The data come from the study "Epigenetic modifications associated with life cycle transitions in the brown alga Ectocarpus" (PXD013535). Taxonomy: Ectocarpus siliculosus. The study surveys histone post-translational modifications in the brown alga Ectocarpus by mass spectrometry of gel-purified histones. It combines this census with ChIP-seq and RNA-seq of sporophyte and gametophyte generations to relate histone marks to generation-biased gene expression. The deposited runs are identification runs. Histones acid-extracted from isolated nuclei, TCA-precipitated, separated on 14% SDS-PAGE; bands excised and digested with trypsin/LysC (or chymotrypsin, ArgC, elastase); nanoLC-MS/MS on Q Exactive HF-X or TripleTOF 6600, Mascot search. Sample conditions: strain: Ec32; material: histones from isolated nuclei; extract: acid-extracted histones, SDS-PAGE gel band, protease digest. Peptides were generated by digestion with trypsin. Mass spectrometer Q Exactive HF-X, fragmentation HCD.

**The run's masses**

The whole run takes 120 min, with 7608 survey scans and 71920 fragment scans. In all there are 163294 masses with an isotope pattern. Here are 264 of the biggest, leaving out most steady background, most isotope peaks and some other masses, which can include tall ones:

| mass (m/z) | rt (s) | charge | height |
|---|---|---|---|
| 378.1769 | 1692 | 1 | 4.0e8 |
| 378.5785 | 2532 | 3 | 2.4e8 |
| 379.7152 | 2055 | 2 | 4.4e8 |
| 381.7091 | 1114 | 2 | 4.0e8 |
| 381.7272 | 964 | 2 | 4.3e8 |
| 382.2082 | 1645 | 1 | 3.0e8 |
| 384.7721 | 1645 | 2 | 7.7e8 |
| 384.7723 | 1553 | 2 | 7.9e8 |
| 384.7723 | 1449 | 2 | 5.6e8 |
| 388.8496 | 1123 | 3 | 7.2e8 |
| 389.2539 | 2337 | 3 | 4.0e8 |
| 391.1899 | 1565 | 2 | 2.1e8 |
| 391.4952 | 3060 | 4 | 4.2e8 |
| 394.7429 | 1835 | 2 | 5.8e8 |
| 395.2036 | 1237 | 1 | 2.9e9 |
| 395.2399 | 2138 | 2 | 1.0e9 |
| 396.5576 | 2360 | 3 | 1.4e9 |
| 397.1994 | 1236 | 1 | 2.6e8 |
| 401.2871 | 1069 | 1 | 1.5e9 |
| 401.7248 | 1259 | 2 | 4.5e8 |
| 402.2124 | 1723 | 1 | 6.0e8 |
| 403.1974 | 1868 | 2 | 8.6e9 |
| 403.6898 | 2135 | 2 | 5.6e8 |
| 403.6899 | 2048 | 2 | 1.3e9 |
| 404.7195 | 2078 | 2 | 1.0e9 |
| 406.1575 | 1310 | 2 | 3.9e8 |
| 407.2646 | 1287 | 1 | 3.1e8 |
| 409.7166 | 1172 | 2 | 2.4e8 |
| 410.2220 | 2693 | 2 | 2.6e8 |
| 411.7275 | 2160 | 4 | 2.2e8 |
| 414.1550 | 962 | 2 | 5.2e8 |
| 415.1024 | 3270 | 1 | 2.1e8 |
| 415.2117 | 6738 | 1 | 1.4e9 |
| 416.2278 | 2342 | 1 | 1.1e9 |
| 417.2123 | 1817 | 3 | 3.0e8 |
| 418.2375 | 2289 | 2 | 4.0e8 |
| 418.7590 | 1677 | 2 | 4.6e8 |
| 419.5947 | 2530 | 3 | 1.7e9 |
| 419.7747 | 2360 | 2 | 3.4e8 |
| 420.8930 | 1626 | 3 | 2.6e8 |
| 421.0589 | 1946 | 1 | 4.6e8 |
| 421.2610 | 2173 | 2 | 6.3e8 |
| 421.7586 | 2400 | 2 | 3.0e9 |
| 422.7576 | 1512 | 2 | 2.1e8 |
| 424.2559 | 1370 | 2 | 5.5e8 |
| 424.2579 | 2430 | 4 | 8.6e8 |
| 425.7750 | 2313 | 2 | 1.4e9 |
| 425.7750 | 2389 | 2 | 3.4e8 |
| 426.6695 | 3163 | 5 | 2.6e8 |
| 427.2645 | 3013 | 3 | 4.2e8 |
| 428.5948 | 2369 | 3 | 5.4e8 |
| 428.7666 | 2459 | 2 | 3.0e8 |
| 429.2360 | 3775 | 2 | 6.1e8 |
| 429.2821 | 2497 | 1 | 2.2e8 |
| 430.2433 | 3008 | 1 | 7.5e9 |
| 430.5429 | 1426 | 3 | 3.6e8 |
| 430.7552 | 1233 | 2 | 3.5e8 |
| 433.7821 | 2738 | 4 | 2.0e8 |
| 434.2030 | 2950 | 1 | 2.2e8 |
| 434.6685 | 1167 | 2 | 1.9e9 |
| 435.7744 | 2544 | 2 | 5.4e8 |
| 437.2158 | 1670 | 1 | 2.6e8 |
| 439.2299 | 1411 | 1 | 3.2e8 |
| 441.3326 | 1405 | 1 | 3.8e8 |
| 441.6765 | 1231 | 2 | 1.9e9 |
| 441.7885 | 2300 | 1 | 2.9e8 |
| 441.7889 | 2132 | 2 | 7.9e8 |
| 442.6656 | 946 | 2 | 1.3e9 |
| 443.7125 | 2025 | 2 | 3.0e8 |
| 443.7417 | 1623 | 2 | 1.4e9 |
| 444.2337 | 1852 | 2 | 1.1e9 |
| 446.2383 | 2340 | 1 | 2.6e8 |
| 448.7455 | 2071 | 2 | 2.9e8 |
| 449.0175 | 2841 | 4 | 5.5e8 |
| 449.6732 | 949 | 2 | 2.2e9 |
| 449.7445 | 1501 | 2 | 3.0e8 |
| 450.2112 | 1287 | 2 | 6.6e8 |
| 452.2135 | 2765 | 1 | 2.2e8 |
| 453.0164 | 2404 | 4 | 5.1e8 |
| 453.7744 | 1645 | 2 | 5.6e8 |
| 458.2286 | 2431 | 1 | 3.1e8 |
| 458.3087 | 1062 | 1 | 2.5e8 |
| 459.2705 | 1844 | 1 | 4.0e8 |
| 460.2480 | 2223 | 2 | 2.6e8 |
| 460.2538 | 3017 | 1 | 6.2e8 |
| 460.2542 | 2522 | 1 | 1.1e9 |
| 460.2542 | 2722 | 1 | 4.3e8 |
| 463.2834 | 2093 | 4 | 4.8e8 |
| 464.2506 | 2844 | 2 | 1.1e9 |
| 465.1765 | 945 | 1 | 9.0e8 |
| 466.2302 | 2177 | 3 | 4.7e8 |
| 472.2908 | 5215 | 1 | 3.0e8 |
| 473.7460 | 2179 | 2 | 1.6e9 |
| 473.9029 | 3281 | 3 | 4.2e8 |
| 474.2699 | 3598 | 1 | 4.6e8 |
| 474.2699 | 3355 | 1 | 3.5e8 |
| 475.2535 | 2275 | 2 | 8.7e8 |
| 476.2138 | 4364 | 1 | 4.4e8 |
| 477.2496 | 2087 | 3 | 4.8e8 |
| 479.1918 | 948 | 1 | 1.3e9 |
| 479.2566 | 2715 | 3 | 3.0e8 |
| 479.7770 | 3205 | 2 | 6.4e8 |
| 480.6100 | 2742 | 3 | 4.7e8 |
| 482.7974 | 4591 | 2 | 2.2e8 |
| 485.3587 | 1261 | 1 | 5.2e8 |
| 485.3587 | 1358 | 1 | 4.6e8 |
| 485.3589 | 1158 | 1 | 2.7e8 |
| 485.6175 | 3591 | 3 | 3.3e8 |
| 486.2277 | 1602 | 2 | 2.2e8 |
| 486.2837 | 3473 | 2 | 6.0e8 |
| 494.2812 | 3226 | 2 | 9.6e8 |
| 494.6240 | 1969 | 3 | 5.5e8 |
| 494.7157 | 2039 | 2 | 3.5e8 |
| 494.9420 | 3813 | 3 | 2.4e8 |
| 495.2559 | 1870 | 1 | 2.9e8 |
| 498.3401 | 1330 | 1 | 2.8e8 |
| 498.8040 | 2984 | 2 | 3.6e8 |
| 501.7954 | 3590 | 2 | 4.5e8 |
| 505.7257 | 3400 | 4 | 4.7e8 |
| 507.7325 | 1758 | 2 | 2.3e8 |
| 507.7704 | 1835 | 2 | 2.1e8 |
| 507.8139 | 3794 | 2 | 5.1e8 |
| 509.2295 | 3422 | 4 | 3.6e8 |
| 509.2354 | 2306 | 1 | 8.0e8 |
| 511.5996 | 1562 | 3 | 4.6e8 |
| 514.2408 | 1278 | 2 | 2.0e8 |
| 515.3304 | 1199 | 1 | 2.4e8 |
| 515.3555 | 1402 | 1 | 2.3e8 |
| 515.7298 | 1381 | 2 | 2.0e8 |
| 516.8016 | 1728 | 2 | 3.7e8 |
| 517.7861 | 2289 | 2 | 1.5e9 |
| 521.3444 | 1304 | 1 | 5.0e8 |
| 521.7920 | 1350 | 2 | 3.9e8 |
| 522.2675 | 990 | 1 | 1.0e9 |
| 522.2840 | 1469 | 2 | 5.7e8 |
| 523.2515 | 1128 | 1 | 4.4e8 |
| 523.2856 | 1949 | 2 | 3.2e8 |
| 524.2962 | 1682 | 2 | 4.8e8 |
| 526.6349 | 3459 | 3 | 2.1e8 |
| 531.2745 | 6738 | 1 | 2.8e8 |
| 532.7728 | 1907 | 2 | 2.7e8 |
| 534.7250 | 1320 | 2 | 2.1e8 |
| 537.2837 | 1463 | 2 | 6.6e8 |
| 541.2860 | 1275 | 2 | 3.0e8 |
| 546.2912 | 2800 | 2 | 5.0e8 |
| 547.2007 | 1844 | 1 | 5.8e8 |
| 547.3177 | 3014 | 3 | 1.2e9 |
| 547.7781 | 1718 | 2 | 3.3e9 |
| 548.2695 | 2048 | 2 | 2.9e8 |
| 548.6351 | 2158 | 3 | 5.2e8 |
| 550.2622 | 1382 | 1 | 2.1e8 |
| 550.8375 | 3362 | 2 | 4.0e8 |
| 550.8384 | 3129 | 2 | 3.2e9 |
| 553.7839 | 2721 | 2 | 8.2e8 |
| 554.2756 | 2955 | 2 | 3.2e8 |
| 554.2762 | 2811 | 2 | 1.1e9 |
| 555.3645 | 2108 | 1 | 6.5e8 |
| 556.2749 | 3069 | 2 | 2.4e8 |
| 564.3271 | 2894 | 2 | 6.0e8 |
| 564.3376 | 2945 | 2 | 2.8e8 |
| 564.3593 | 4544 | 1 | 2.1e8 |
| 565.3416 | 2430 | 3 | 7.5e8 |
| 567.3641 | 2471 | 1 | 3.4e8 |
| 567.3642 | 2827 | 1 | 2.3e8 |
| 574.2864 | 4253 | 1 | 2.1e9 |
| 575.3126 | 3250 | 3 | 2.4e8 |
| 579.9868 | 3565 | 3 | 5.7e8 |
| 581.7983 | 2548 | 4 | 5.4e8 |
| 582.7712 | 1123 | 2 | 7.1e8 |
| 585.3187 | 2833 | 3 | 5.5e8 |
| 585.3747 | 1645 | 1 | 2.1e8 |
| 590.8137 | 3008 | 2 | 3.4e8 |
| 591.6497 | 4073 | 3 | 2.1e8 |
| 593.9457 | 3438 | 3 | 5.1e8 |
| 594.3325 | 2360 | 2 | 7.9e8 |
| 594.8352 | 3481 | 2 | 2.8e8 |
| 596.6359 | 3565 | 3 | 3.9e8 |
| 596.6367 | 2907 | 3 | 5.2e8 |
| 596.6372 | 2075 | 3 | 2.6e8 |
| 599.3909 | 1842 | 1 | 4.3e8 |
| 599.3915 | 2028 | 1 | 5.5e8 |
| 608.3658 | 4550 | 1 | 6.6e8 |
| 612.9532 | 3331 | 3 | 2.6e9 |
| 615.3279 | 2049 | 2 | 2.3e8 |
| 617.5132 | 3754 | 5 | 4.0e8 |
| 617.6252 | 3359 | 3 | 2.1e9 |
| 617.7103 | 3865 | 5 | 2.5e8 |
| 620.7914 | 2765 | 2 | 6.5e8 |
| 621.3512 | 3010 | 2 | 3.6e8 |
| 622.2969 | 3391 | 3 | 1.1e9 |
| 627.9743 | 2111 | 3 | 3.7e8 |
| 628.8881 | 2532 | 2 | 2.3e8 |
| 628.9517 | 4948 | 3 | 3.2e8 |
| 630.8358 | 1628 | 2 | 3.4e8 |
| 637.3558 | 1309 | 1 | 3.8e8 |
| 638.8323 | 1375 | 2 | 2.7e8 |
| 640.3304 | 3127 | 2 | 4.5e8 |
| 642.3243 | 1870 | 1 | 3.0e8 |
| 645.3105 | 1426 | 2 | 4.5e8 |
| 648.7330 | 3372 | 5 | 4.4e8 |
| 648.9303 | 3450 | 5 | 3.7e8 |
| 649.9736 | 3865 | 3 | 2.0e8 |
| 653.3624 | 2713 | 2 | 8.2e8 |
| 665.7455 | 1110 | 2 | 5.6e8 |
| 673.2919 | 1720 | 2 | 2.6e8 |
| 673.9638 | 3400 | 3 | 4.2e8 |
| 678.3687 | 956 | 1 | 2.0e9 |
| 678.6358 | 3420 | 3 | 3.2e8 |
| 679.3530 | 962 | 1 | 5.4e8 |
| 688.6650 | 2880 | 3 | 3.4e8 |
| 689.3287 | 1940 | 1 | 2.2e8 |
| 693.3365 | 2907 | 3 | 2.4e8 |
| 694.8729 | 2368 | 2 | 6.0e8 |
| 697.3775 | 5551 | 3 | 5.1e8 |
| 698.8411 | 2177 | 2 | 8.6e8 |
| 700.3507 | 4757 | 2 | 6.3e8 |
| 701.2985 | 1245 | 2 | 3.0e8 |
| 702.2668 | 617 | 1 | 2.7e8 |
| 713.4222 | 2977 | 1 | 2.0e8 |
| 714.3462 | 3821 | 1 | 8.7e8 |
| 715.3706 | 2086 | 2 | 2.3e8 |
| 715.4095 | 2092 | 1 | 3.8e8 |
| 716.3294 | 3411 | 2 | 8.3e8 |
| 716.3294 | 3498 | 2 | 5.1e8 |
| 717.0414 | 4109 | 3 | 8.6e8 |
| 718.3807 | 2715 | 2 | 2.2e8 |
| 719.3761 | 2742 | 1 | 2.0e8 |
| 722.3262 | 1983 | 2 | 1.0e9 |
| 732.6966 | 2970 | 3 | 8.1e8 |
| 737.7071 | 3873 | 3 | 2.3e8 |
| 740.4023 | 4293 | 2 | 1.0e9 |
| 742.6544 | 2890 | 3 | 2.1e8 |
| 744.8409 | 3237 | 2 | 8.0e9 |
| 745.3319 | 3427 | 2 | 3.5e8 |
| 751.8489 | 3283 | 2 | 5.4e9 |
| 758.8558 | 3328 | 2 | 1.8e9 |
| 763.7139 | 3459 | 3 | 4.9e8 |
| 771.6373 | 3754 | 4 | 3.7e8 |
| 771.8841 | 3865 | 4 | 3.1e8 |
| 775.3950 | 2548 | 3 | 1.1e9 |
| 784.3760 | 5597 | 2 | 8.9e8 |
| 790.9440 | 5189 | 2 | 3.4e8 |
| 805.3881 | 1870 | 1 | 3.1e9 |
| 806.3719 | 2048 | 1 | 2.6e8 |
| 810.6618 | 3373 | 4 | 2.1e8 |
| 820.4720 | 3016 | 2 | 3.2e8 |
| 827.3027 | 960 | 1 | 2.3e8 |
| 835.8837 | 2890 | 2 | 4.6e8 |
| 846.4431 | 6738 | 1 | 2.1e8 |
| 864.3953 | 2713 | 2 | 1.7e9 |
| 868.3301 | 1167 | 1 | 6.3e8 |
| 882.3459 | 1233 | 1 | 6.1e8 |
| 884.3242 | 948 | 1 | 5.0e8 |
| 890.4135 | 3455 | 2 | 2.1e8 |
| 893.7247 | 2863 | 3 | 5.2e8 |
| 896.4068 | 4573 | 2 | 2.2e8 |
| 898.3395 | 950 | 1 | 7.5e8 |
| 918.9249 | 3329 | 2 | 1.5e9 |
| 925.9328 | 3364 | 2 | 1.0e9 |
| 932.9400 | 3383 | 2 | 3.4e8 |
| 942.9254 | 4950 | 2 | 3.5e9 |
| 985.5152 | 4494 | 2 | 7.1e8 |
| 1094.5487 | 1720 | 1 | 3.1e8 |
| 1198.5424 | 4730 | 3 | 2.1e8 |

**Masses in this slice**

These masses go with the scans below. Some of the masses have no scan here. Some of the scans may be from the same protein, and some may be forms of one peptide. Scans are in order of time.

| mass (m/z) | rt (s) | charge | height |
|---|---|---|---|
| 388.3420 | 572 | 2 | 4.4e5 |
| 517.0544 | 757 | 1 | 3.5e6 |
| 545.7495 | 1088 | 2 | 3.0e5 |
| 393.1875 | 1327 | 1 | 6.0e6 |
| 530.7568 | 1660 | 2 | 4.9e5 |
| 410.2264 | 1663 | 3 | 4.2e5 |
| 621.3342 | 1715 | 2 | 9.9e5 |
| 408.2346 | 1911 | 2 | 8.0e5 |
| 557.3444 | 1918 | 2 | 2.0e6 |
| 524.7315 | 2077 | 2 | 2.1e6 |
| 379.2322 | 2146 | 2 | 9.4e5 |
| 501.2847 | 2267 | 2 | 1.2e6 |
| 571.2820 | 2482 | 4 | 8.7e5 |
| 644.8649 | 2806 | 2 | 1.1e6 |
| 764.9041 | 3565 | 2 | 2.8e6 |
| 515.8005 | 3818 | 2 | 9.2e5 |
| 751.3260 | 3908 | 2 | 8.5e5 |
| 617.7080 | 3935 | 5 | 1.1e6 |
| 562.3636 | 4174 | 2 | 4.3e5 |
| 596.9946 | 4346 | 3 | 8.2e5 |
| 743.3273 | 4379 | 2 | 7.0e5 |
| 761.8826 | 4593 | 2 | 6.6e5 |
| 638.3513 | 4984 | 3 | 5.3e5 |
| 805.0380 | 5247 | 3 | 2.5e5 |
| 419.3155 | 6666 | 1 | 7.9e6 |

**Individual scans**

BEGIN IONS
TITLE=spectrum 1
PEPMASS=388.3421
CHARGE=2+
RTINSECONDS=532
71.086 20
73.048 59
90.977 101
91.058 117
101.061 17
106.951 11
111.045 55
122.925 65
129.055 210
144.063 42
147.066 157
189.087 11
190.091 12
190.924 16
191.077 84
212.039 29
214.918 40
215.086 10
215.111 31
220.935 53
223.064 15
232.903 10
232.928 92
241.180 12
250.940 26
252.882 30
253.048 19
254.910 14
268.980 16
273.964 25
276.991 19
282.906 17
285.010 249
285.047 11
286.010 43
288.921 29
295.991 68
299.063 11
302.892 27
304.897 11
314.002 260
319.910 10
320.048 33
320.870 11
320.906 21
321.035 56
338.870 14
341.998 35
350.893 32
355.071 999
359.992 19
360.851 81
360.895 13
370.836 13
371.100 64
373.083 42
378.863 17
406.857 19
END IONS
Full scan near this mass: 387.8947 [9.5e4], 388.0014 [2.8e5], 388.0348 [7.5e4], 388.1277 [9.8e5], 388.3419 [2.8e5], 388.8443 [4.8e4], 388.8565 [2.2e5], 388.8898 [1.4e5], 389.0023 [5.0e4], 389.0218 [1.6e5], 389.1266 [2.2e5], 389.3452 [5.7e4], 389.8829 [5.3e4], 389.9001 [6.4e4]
Possible sequences: no confident match

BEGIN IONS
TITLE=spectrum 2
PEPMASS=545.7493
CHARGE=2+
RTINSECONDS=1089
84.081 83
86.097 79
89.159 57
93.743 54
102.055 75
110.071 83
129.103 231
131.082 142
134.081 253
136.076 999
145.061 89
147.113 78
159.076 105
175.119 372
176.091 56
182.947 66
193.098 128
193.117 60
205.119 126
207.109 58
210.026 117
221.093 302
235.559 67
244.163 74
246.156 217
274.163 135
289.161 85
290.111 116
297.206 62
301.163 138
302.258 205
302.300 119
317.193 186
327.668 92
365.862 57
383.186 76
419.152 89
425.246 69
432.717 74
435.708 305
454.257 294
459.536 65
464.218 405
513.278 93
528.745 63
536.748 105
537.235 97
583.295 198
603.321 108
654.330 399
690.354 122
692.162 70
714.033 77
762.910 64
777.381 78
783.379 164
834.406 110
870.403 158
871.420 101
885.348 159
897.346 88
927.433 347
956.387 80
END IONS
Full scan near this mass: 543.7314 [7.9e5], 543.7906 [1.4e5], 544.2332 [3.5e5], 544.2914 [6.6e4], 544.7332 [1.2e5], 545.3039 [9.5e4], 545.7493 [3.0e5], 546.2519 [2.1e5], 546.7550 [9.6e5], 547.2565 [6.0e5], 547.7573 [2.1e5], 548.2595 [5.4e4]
Possible sequences:
1) YGSEAEHAAR, probability 99%
Marked peaks: 175.119 [y1] | 246.156 [y2] | 317.193 [y3] | 454.257 [y4] | 583.295 [y5] | 654.330 [y6] | 327.668 [y6²⁺] | 783.379 [y7] | 870.403 [y8] | 435.708 [y8²⁺] | 927.433 [y9] | 464.218 [y9²⁺] | 221.093 [b2] | 383.186 [y7-H2O²⁺] | 290.111 [b3-H2O] | 419.152 [b4-H2O] | 193.098 [a2] | 536.748 [precursor-H2O²⁺] | 537.235 [precursor-NH3²⁺] | 145.061 [int(GS)] | 102.055 [immonium E] | 110.071 [immonium H] | 136.076 [immonium Y]

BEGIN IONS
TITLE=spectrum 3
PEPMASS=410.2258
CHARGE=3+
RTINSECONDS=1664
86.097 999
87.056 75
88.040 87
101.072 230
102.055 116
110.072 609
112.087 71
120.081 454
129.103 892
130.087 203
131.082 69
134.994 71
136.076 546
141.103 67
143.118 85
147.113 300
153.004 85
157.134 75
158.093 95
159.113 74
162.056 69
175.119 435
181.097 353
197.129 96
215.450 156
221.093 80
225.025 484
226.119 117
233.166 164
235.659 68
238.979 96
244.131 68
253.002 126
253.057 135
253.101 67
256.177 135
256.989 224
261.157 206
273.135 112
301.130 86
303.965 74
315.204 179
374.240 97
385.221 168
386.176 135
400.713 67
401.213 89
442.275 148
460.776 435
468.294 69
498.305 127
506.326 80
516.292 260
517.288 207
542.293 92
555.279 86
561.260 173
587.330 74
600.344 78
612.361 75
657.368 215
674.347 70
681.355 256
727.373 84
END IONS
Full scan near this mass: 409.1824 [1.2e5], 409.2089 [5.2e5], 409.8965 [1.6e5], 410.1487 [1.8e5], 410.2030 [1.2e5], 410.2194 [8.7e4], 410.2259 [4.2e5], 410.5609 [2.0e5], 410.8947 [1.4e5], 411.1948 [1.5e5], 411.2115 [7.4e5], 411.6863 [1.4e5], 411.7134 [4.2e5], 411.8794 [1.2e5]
Possible sequences:
1) IRDLNDQINK, probability 99%
Marked peaks: 147.113 [y1] | 261.157 [y2] | 131.082 [y2²⁺] | 374.240 [y3] | 385.221 [b3] | 498.305 [b4] | 727.373 [b6] | 129.103 [y1-H2O] | 130.087 [y1-NH3] | 244.131 [y2-NH3] | 86.097 [immonium L/I] | 87.056 [immonium N] | 88.040 [immonium D] | 101.072 [immonium Q] | 112.087 [immonium R-NH3]

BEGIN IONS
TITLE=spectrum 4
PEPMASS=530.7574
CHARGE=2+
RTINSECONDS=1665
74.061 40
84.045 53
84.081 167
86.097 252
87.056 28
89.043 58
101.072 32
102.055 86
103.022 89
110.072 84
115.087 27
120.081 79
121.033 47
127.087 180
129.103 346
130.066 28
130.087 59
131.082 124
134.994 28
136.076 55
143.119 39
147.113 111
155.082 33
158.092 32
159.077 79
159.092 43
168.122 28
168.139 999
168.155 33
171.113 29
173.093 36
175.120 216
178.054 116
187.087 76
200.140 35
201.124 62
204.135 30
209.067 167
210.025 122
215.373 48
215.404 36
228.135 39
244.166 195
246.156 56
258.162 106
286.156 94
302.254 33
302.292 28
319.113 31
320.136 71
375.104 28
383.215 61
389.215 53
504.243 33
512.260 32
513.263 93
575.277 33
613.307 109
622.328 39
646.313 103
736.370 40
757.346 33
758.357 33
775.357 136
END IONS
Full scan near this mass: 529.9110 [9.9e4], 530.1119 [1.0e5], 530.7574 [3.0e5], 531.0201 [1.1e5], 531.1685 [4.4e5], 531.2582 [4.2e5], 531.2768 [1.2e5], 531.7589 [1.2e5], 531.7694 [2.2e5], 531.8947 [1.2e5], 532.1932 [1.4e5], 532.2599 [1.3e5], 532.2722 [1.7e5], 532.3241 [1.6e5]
Possible sequences:
1) VWEAADGQGK, probability 90%
Marked peaks: 147.113 [y1] | 204.135 [y2] | 389.215 [y4] | 504.243 [y5] | 575.277 [y6] | 646.313 [y7] | 775.357 [y8] | 286.156 [b2] | 129.103 [y1-H2O] | 130.087 [y1-NH3] | 757.346 [y8-H2O] | 258.162 [a2] | 84.045 [immonium E-H2O] | 84.081 [immonium K-NH3] | 101.072 [immonium Q] | 102.055 [immonium E] | 159.092 [immonium W]

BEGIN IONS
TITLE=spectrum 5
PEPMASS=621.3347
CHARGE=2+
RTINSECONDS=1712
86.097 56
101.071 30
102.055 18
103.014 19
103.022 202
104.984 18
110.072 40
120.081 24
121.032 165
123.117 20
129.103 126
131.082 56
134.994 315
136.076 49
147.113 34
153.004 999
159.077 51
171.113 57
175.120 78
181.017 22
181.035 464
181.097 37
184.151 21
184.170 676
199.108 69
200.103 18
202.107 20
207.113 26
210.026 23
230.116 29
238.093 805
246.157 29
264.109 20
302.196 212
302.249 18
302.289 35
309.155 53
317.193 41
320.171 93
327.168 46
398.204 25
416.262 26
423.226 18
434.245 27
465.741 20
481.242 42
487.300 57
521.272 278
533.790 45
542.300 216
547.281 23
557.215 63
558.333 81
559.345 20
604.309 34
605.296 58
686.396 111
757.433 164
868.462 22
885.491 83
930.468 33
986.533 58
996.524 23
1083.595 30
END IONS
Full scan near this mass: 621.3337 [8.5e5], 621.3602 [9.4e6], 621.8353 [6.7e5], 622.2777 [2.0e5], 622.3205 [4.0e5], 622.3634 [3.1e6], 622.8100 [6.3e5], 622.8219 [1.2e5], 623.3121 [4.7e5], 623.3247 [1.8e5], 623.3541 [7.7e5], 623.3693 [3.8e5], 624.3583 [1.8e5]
Possible sequences:
1) ASPTQAQAAVAAR, probability 99%
Marked peaks: 175.120 [y1] | 246.157 [y2] | 317.193 [y3] | 416.262 [y4] | 487.300 [y5] | 558.333 [y6] | 686.396 [y7] | 757.433 [y8] | 885.491 [y9] | 986.533 [y10] | 1083.595 [y11] | 542.300 [y11²⁺] | 159.077 [b2] | 868.462 [y9-NH3] | 533.790 [y11-NH3²⁺] | 131.082 [a2] | 101.071 [immonium Q]

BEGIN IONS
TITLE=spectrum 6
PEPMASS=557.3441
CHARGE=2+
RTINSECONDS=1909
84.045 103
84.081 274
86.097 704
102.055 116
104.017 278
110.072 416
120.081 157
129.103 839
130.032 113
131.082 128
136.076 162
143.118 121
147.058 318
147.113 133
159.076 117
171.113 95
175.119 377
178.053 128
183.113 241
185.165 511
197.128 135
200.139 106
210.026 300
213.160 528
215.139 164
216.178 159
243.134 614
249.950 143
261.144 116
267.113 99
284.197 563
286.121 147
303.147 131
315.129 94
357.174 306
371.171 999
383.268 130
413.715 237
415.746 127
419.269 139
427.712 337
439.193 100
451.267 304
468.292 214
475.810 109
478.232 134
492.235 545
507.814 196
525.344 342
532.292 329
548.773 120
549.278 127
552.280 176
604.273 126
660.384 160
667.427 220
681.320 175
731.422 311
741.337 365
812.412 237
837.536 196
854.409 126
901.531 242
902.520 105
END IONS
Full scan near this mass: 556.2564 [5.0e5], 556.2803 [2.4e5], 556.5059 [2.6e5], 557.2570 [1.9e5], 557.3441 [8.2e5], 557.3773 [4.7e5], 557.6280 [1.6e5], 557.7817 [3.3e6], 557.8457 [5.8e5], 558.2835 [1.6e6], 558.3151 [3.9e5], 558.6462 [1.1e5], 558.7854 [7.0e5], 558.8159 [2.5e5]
Possible sequences:
1) VLAVAKPIM(+15.99)R, probability 95%
Marked peaks: 175.119 [y1] | 532.292 [y4] | 660.384 [y5] | 731.422 [y6] | 415.746 [y7²⁺] | 901.531 [y8] | 451.267 [y8²⁺] | 507.814 [y9²⁺] | 213.160 [b2] | 284.197 [b3] | 383.268 [b4] | 468.292 [y4-CH4SO] | 667.427 [y6-CH4SO] | 837.536 [y8-CH4SO] | 419.269 [y8-CH4SO²⁺] | 475.810 [y9-CH4SO²⁺] | 185.165 [a2] | 525.344 [precursor-CH4SO²⁺] | 84.081 [immonium K-NH3] | 86.097 [immonium L/I]

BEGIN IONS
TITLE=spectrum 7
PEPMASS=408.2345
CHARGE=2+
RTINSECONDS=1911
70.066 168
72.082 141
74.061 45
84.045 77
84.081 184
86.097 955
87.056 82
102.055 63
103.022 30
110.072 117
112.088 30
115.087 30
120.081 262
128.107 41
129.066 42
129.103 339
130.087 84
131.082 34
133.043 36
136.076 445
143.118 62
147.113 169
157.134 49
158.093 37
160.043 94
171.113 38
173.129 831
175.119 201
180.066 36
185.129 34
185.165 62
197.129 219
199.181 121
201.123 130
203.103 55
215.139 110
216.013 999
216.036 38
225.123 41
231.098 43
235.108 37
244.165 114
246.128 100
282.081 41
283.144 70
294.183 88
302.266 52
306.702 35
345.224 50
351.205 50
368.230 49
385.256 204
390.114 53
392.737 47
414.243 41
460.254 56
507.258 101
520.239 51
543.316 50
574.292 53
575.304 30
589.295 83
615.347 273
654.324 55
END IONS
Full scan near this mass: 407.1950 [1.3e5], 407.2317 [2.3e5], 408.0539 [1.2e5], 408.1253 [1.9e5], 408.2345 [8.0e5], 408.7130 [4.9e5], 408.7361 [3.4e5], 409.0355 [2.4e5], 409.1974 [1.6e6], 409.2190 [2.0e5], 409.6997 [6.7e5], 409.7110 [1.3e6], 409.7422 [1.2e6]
Possible sequences:
1) SITEPIR, probability 65%
Marked peaks: 175.119 [y1] | 385.256 [y3] | 615.347 [y5] | 201.123 [b2] | 158.093 [y1-NH3] | 368.230 [y3-NH3] | 173.129 [a2] | 70.066 [immonium P] | 74.061 [immonium T] | 84.045 [immonium E-H2O] | 86.097 [immonium L/I] | 102.055 [immonium E] | 112.088 [immonium R-NH3]

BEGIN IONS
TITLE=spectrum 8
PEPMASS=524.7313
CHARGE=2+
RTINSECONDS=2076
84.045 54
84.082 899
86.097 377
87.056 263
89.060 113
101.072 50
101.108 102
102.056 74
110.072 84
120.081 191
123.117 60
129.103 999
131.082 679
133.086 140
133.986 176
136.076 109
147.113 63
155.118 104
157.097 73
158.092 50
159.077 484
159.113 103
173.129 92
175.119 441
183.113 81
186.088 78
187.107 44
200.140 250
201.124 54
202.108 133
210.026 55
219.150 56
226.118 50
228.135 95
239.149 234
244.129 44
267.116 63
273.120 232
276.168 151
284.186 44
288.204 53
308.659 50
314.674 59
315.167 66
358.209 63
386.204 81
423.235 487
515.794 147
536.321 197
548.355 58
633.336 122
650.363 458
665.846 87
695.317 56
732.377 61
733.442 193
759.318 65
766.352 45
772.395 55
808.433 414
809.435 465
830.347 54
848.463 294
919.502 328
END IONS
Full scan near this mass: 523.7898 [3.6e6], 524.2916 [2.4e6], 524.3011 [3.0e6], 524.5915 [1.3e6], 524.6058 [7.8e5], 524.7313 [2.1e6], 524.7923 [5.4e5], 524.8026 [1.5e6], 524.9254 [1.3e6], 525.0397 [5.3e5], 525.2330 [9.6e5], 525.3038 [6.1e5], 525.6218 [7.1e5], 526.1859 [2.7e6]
Possible sequences: none found

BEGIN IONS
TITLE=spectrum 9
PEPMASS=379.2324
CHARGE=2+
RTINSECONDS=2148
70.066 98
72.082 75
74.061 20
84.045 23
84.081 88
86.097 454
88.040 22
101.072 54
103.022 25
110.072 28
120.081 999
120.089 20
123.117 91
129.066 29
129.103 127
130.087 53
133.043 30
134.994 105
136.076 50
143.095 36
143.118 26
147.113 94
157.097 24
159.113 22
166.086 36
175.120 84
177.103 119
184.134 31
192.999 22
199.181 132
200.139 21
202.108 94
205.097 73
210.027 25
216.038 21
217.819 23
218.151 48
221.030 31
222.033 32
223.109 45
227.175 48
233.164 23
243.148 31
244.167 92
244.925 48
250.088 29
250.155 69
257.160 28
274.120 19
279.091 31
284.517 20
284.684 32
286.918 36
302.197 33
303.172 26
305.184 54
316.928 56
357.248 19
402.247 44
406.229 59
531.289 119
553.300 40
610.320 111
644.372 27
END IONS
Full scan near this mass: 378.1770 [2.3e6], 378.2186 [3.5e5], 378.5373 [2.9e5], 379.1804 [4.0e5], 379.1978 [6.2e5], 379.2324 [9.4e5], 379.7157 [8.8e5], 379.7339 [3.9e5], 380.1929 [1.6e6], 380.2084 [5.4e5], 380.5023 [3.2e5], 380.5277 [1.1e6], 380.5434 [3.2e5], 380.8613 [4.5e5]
Possible sequences:
1) LLEVAGR, probability 60%
2) LLELGGR, probability 20%
The fragments do not clearly separate these candidates.
Marked peaks (first sequence): 175.120 [y1] | 402.247 [y4] | 531.289 [y5] | 644.372 [y6] | 227.175 [b2] | 199.181 [a2] | 72.082 [immonium V] | 84.045 [immonium E-H2O] | 86.097 [immonium L/I]
Probable co-eluting peptide: FGFTSAK (2+, m/z 379.20): 147.113 [y1] | 205.097 [b2] | 218.151 [y2] | 305.184 [y3] | 406.229 [y4] | 553.300 [y5] | 610.320 [y6]

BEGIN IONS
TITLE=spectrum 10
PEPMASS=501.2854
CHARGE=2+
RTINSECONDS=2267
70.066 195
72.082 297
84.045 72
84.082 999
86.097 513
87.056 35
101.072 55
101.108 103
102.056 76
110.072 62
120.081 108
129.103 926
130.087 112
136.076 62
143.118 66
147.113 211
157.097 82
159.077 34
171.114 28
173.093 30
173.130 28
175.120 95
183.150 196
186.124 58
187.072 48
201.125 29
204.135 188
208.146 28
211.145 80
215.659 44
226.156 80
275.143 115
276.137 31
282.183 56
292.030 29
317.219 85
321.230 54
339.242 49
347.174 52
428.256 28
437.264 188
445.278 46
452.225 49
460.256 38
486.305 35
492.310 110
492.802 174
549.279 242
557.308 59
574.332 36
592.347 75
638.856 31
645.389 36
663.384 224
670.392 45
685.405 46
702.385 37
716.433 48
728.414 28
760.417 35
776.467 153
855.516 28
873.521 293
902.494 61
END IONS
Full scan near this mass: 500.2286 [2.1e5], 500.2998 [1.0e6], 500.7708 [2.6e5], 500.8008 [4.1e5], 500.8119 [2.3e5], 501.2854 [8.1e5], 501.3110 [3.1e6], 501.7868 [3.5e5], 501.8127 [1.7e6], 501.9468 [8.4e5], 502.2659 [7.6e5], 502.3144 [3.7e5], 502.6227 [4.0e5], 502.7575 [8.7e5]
Possible sequences:
1) VGEALNASIK, probability 99%
Marked peaks: 147.113 [y1] | 645.389 [y6] | 716.433 [y7] | 902.494 [y9] | 157.097 [b2] | 130.087 [y1-NH3] | 129.103 [a2] | 72.082 [immonium V] | 84.045 [immonium E-H2O] | 84.082 [immonium K-NH3] | 86.097 [immonium L/I] | 87.056 [immonium N] | 101.108 [immonium K] | 102.056 [immonium E]

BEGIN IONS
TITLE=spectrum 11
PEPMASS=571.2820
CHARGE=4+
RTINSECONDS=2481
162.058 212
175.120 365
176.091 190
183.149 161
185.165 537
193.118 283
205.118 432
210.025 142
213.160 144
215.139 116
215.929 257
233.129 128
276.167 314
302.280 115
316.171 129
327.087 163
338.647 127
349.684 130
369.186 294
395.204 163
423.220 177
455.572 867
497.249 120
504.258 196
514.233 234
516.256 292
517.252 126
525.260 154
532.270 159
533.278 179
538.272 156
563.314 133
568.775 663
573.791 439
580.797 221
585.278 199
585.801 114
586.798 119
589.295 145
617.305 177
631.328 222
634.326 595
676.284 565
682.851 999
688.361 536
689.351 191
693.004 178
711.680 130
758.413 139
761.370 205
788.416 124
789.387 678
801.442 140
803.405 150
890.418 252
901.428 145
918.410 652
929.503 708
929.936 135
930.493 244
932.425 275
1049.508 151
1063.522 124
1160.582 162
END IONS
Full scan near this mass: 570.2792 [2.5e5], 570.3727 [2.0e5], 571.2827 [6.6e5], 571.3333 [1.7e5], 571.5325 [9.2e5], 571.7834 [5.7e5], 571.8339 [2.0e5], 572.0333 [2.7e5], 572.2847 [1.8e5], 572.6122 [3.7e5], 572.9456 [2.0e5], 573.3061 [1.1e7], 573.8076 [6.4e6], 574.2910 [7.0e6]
Possible sequences: not identified

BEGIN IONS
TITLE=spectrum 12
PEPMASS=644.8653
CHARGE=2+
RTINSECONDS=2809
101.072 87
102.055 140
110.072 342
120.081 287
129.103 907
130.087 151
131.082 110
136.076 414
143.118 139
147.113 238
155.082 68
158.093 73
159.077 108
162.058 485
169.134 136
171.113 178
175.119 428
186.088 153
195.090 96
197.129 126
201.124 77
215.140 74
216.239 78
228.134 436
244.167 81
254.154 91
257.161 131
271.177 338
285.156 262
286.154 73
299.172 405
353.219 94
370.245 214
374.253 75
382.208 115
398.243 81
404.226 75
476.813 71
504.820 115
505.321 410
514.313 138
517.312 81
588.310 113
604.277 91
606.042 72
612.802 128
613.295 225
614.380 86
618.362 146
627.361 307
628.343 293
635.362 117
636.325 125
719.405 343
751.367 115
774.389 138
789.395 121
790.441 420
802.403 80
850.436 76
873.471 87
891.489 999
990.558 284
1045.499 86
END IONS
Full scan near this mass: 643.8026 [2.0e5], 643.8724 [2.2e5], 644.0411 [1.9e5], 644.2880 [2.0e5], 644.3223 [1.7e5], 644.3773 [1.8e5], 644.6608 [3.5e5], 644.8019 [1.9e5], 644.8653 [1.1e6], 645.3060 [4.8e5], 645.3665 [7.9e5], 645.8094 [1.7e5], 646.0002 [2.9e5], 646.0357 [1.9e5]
Possible sequences:
1) LGGAVTATTLTGAR, probability 99%
Marked peaks: 175.119 [y1] | 404.226 [y4] | 517.312 [y5] | 618.362 [y6] | 719.405 [y7] | 790.441 [y8] | 891.489 [y9] | 990.558 [y10] | 171.113 [b2] | 228.134 [b3] | 299.172 [b4] | 398.243 [b5] | 158.093 [y1-NH3] | 286.154 [y3-NH3] | 143.118 [a2] | 271.177 [a4] | 370.245 [a5] | 186.088 [int(GGA)] | 285.156 [int(GGAV)]

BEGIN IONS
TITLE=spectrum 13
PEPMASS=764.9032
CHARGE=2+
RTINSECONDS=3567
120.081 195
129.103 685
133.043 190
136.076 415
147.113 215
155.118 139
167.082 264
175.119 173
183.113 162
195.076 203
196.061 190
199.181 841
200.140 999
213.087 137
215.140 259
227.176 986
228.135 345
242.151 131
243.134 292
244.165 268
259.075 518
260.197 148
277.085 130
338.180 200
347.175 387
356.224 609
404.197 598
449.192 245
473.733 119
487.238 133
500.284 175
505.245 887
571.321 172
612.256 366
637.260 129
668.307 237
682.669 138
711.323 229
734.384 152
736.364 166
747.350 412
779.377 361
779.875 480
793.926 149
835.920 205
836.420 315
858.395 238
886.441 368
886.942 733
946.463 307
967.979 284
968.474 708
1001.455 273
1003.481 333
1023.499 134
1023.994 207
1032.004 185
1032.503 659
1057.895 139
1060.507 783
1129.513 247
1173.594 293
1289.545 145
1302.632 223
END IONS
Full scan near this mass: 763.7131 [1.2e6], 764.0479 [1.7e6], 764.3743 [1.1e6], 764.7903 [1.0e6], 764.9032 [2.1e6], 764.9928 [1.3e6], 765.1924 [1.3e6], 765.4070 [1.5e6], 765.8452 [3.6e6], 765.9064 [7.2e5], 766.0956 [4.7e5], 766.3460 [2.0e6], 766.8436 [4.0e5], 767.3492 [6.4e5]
Possible sequences:
1) ILELGGPDYAANAPK, probability 99%
Marked peaks: 147.113 [y1] | 244.165 [y2] | 500.284 [y5] | 571.321 [y6] | 734.384 [y7] | 946.463 [y9] | 473.733 [y9²⁺] | 1003.481 [y10] | 1060.507 [y11] | 1173.594 [y12] | 1302.632 [y13] | 227.176 [b2] | 129.103 [y1-H2O] | 199.181 [a2] | 228.135 [int(LGG)] | 136.076 [immonium Y]

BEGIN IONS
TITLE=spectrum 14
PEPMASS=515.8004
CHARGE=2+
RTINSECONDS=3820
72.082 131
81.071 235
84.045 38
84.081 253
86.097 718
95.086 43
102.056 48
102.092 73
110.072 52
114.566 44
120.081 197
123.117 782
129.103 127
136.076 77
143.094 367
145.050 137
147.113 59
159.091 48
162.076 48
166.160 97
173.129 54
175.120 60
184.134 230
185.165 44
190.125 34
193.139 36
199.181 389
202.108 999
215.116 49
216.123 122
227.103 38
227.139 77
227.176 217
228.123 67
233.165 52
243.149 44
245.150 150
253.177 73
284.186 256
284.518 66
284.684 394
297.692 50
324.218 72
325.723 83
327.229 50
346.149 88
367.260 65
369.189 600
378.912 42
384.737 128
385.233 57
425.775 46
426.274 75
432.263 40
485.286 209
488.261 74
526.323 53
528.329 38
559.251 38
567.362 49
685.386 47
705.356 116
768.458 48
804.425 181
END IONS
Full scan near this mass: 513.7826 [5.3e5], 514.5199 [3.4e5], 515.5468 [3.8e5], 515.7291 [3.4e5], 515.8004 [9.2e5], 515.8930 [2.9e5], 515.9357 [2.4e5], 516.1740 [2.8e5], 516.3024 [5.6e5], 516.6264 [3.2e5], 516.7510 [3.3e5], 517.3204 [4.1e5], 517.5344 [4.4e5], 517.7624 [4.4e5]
Possible sequences:
1) LLVGTDWVK, probability 95%
Marked peaks: 147.113 [y1] | 432.263 [y3] | 705.356 [y6] | 804.425 [y7] | 227.176 [b2] | 129.103 [y1-H2O] | 199.181 [a2] | 72.082 [immonium V] | 84.081 [immonium K-NH3] | 86.097 [immonium L/I] | 159.091 [immonium W]

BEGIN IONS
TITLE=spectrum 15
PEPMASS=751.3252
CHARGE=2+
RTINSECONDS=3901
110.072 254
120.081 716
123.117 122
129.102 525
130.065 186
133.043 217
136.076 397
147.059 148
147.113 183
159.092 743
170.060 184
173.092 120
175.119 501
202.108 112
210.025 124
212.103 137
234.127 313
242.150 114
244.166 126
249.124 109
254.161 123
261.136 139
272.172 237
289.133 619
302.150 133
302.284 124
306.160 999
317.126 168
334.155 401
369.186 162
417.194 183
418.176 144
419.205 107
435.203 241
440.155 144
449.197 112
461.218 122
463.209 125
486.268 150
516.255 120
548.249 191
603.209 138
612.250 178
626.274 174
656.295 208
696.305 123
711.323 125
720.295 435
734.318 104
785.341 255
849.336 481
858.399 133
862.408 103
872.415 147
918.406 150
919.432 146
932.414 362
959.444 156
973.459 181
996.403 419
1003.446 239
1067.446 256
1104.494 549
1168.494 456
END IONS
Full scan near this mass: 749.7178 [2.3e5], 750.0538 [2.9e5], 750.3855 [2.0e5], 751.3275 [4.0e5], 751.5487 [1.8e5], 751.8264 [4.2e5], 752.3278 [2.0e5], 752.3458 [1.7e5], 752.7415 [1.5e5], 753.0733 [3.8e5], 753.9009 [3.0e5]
Possible sequences:
1) WFTAFEGDEM(+15.99)PR, probability 99%
Marked peaks: 175.119 [y1] | 272.172 [y2] | 419.205 [y3] | 548.249 [y4] | 720.295 [y6] | 849.336 [y7] | 996.403 [y8] | 1067.446 [y9] | 1168.494 [y10] | 334.155 [b2] | 435.203 [b3] | 254.161 [y2-H2O] | 656.295 [y6-CH4SO] | 785.341 [y7-CH4SO] | 932.414 [y8-CH4SO] | 1003.446 [y9-CH4SO] | 1104.494 [y10-CH4SO] | 417.194 [b3-H2O] | 306.160 [a2] | 173.092 [int(TA)] | 249.124 [int(FT)] | 120.081 [immonium F] | 159.092 [immonium W]

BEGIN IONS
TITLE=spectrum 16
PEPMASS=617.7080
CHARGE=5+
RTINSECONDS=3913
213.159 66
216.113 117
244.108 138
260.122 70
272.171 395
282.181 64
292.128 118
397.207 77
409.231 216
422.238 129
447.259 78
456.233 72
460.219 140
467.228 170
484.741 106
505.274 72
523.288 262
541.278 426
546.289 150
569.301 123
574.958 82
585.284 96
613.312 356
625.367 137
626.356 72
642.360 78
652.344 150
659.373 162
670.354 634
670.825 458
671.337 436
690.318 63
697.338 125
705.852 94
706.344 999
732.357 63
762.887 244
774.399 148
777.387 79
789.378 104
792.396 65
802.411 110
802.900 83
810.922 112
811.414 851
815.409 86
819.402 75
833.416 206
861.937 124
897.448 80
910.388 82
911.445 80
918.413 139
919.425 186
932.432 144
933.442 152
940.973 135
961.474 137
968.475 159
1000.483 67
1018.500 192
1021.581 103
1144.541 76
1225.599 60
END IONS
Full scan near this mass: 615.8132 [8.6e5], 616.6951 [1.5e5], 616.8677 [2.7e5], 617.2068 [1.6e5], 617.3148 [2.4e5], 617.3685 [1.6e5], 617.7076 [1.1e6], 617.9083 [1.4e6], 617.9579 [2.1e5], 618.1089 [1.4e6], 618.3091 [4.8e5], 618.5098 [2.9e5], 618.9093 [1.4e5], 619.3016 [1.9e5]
Possible sequences: no peptide assigned
Part of the spectrum fits: TPPAGVFYQGWSATPIANGSLGHDIHHPR (5+, m/z 617.51): 272.171 [y2] | 409.231 [y3] | 523.288 [b6] | 546.289 [y4] | 659.373 [y5] | 670.354 [b7] | 774.399 [y6] | 833.416 [b8] | 961.474 [b9] | 968.475 [y8] | 1018.500 [b10]

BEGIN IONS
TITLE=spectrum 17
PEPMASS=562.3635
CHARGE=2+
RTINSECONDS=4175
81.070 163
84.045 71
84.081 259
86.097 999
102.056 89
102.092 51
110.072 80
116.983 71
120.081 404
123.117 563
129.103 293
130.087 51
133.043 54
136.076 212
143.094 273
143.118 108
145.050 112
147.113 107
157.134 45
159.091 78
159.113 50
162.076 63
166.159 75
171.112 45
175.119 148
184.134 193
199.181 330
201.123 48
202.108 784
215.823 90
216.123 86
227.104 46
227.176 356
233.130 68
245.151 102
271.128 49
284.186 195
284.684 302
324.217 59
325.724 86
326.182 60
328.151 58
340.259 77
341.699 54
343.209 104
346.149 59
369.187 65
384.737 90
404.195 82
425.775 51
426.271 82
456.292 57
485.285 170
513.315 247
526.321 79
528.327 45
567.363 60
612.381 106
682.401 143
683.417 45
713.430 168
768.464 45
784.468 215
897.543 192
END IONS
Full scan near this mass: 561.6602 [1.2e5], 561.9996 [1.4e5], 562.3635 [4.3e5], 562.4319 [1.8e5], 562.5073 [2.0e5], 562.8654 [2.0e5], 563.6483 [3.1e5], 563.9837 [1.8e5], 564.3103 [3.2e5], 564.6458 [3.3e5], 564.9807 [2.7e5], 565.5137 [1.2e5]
Possible sequences:
1) LLLATVGLPAR, probability 99%
Marked peaks: 175.119 [y1] | 343.209 [y3] | 456.292 [y4] | 513.315 [y5] | 612.381 [y6] | 713.430 [y7] | 784.468 [y8] | 897.543 [y9] | 227.176 [b2] | 340.259 [b3] | 326.182 [y3-NH3] | 199.181 [a2] | 86.097 [immonium L/I]

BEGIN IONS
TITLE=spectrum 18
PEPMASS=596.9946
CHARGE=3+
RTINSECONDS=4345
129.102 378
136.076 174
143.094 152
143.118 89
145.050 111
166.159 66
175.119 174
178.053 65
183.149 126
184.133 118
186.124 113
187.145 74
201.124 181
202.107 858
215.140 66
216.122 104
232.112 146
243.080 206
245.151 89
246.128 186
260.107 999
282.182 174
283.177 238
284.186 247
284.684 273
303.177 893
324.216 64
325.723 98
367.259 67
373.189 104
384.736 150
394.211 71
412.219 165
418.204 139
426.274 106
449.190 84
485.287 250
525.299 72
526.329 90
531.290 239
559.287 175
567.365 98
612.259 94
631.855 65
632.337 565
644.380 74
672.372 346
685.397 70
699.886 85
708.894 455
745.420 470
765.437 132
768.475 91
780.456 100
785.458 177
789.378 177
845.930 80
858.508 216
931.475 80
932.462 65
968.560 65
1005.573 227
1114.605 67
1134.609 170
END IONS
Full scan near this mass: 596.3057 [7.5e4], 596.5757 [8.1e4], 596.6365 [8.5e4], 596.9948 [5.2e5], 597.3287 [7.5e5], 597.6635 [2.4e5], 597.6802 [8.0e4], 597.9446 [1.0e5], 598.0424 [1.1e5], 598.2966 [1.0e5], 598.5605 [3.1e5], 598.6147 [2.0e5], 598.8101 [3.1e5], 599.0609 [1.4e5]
Possible sequences:
1) VC(+57.02)IPGKEFLLTLDQR, probability 99%
Marked peaks: 175.119 [y1] | 303.177 [y2] | 418.204 [y3] | 531.290 [y4] | 632.337 [y5] | 745.420 [y6] | 858.508 [y7] | 1005.573 [y8] | 1134.609 [y9] | 631.855 [y10²⁺] | 708.894 [y12²⁺] | 765.437 [y13²⁺] | 260.107 [b2] | 373.189 [b3] | 931.475 [b8] | 699.886 [y12-H2O²⁺] | 232.112 [a2] | 186.124 [int(GK)] | 187.145 [int(LT-CO)] | 215.140 [int(LT)] | 283.177 [int(PGK)] | 412.219 [int(PGKE)] | 559.287 [int(PGKEF)] | 672.372 [int(PGKEFL)]

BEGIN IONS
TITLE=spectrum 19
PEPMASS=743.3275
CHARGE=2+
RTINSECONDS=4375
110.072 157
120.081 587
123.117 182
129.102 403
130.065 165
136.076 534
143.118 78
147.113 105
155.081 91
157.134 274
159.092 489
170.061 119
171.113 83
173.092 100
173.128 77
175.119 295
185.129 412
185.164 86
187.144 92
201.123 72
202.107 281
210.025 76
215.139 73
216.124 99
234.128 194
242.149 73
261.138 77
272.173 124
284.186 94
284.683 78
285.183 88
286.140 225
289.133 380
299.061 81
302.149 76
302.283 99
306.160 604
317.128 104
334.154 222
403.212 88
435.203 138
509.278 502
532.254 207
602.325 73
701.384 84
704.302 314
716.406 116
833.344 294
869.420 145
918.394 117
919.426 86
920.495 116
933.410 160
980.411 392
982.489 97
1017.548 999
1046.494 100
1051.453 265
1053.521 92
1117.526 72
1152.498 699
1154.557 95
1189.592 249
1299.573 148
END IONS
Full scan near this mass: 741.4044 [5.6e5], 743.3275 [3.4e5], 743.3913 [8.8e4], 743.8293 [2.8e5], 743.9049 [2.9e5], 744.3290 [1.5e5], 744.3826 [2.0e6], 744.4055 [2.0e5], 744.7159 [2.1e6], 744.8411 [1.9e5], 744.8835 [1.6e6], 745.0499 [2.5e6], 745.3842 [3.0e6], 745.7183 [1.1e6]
Against scan 15, this peptide measures about 16.00 Da lighter. Shared peaks include that scan's b2, b3, y1 and y2. Moved by the same mass: that scan's y3 to 403.212, y4 to 532.254, y6 to 704.302, y7 to 833.344, y8 to 980.411.
Possible sequences:
1) WFTAFEGDEMPR, probability 99%
Marked peaks: 175.119 [y1] | 272.173 [y2] | 403.212 [y3] | 532.254 [y4] | 704.302 [y6] | 833.344 [y7] | 980.411 [y8] | 1051.453 [y9] | 1152.498 [y10] | 1299.573 [y11] | 334.154 [b2] | 435.203 [b3] | 306.160 [a2] | 120.081 [immonium F] | 159.092 [immonium W]

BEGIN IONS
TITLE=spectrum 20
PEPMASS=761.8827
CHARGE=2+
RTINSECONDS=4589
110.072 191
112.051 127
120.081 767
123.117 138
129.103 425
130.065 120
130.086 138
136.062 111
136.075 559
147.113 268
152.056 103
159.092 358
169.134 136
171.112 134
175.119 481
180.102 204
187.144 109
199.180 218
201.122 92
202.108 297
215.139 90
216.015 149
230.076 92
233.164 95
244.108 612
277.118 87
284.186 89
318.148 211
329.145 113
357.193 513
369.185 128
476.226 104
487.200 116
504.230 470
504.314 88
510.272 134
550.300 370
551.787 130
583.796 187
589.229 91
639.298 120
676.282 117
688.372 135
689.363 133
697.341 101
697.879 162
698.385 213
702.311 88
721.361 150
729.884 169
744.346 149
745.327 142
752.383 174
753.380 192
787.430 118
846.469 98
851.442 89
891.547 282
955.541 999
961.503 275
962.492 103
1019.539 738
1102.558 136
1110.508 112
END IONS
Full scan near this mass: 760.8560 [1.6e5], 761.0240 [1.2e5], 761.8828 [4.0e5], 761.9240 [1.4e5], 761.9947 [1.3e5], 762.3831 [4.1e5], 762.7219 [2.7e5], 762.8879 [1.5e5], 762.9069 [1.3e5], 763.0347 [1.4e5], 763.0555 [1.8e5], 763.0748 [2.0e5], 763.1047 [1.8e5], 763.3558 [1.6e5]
Possible sequences:
1) WGIM(+15.99)PAVLLM(+31.99)GMR, probability 65%
2) WGIM(+15.99)PAVLLMGM(+31.99)R, probability 20%
Positional isomers that this scan does not fully resolve.
Marked peaks (first sequence): 175.119 [y1] | 639.298 [y5] | 752.383 [y6] | 851.442 [y7] | 1019.539 [y9] | 510.272 [y9²⁺] | 583.796 [y10²⁺] | 244.108 [b2] | 357.193 [b3] | 504.230 [b4] | 729.884 [precursor-CH4SO²⁺] | 753.380 [precursor-NH3²⁺] | 318.148 [int(GIM(+15.99))] | 159.092 [immonium W]

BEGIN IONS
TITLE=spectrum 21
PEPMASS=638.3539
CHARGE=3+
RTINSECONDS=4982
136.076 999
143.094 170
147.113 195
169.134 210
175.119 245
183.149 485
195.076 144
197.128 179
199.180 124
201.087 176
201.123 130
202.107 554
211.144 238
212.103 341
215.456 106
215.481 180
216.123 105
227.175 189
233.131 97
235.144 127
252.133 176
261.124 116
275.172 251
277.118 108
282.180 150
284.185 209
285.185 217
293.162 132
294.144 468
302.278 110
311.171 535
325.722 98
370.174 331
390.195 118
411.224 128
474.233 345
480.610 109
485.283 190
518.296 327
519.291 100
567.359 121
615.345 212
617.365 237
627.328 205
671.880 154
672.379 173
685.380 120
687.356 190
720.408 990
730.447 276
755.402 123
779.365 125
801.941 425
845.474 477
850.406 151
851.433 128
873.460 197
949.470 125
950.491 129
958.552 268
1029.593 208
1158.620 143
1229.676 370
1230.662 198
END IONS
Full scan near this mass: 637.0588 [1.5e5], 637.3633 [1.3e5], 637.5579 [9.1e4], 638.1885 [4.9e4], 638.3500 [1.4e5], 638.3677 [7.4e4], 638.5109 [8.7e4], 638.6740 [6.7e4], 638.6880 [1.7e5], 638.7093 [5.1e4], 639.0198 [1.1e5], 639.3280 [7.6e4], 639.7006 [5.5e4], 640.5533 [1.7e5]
Possible sequences:
1) NPVYPIAEALDLVKDGAK, probability 99%
Marked peaks: 147.113 [y1] | 275.172 [y3] | 390.195 [y4] | 518.296 [y5] | 617.365 [y6] | 730.447 [y7] | 845.474 [y8] | 958.552 [y9] | 1029.593 [y10] | 1158.620 [y11] | 1229.676 [y12] | 615.345 [y12²⁺] | 671.880 [y13²⁺] | 720.408 [y14²⁺] | 801.941 [y15²⁺] | 212.103 [b2] | 311.171 [b3] | 474.233 [b4] | 755.402 [b7] | 201.123 [y2-NH3] | 195.076 [b2-NH3] | 293.162 [b3-H2O] | 294.144 [b3-NH3] | 169.134 [int(PV-CO)] | 183.149 [int(PI-CO)] | 197.128 [int(PV)] | 201.087 [int(AE)] | 211.144 [int(PI)] | 261.124 [int(YP)] | 282.180 [int(PIA)] | 411.224 [int(PIAE)] | 136.076 [immonium Y] | 672.379 [y13²⁺ isotope]

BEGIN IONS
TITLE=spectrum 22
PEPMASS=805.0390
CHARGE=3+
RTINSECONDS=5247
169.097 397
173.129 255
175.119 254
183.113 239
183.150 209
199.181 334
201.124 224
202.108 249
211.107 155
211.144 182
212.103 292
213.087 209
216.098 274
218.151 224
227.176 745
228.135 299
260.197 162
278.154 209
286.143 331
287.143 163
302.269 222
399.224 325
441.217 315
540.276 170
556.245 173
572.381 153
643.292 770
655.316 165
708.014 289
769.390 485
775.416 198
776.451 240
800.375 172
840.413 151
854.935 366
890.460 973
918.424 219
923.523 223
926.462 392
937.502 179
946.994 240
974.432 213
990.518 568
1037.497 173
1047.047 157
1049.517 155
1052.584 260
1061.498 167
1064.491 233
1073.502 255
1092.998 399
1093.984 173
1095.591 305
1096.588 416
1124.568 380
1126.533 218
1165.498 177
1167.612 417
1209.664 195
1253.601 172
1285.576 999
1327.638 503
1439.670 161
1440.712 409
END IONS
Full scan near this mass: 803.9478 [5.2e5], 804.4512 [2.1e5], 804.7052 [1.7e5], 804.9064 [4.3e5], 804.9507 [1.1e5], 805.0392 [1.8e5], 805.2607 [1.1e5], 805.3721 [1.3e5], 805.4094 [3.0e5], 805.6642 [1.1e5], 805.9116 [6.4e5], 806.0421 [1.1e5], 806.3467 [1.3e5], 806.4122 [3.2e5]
Possible sequences: none found
Part of the spectrum fits: TNPNLGLDTEALSLATPSRNNITGLVDYMK (4+, m/z 805.41): 216.098 [b2] | 278.154 [y2] | 441.217 [y3] | 540.276 [b5] | 556.245 [y4] | 655.316 [y5] | 926.462 [b9] | 1126.533 [b11]

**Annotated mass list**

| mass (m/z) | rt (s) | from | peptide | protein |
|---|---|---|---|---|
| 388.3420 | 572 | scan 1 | no label | - |
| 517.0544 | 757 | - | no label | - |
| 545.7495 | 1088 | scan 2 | YGSEAEHAAR | Senescence domain-containing protein (D7G4I0) |
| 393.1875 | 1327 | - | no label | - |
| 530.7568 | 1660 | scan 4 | VWEAADGQGK | Senescence domain-containing protein (D7G4I0) |
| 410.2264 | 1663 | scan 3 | IRDLNDQINK | Pre-mRNA-splicing factor ISY1 (D8LQ55) |
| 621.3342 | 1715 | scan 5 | ASPTQAQAAVAAR | Large ribosomal subunit protein uL1c (D8LST1) |
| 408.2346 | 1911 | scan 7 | SITEPIR (uncertain) | NDA, if the peptide is right |
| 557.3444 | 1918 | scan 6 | VLAVAKPIM(+15.99)R | Uncharacterized protein (D7FNC9) |
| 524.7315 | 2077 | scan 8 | no label | - |
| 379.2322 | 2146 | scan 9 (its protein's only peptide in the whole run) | LLEVAGR (uncertain) | Suppressor of forked domain-containing protein (D8LN71), if the peptide is right (rests on one peptide) |
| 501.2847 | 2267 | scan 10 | VGEALNASIK | Senescence domain-containing protein (D7G4I0) |
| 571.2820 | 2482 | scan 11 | no label | - |
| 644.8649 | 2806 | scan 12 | LGGAVTATTLTGAR | Senescence domain-containing protein (D7G4I0) |
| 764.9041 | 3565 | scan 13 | ILELGGPDYAANAPK | Pre-mRNA-splicing factor ISY1 (D8LQ55) |
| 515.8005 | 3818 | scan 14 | LLVGTDWVK | NDA |
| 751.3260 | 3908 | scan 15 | WFTAFEGDEM(+15.99)PR | Senescence domain-containing protein (D7G4I0) |
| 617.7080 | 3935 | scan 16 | no label | - |
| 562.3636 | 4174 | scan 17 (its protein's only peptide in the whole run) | LLLATVGLPAR | 6-phosphofructo-2-kinase domain-containing protein (D7FJC9) (rests on one peptide) |
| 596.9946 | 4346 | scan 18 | VC(+57.02)IPGKEFLLTLDQR | Senescence domain-containing protein (D7G4I0) |
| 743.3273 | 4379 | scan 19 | WFTAFEGDEMPR | Senescence domain-containing protein (D7G4I0) |
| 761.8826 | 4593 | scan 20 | WGIM(+15.99)PAVLLM(+31.99)GMR (site uncertain) | Uncharacterized protein (D7FNC9) |
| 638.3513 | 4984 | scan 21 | NPVYPIAEALDLVKDGAK | Large ribosomal subunit protein uL1c (D8LST1) |
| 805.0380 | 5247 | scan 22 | no label | - |
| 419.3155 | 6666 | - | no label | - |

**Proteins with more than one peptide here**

- Scans 2, 4, 10, 12, 15, 18 and 19: 6 peptides of Senescence domain-containing protein (Esi_0057_0050, D7G4I0). These scans cover residues 95-109, 124-135, 165-174, 194-207, 267-276 and 294-303 of its 363 residues.
- Scans 3 and 13: 2 peptides of Pre-mRNA-splicing factor ISY1 (Esi_0059_0049, D8LQ55). These scans cover residues 71-80 and 92-106 of its 274 residues.
- Scans 5 and 21: 2 peptides of Large ribosomal subunit protein uL1c (Esi_0076_0092, D8LST1). These scans cover residues 38-68 of its 305 residues.
- Scans 6 and 20: 2 peptides of Uncharacterized protein (Esi_0179_0016, D7FNC9). These scans cover residues 21-43 of its 57 residues.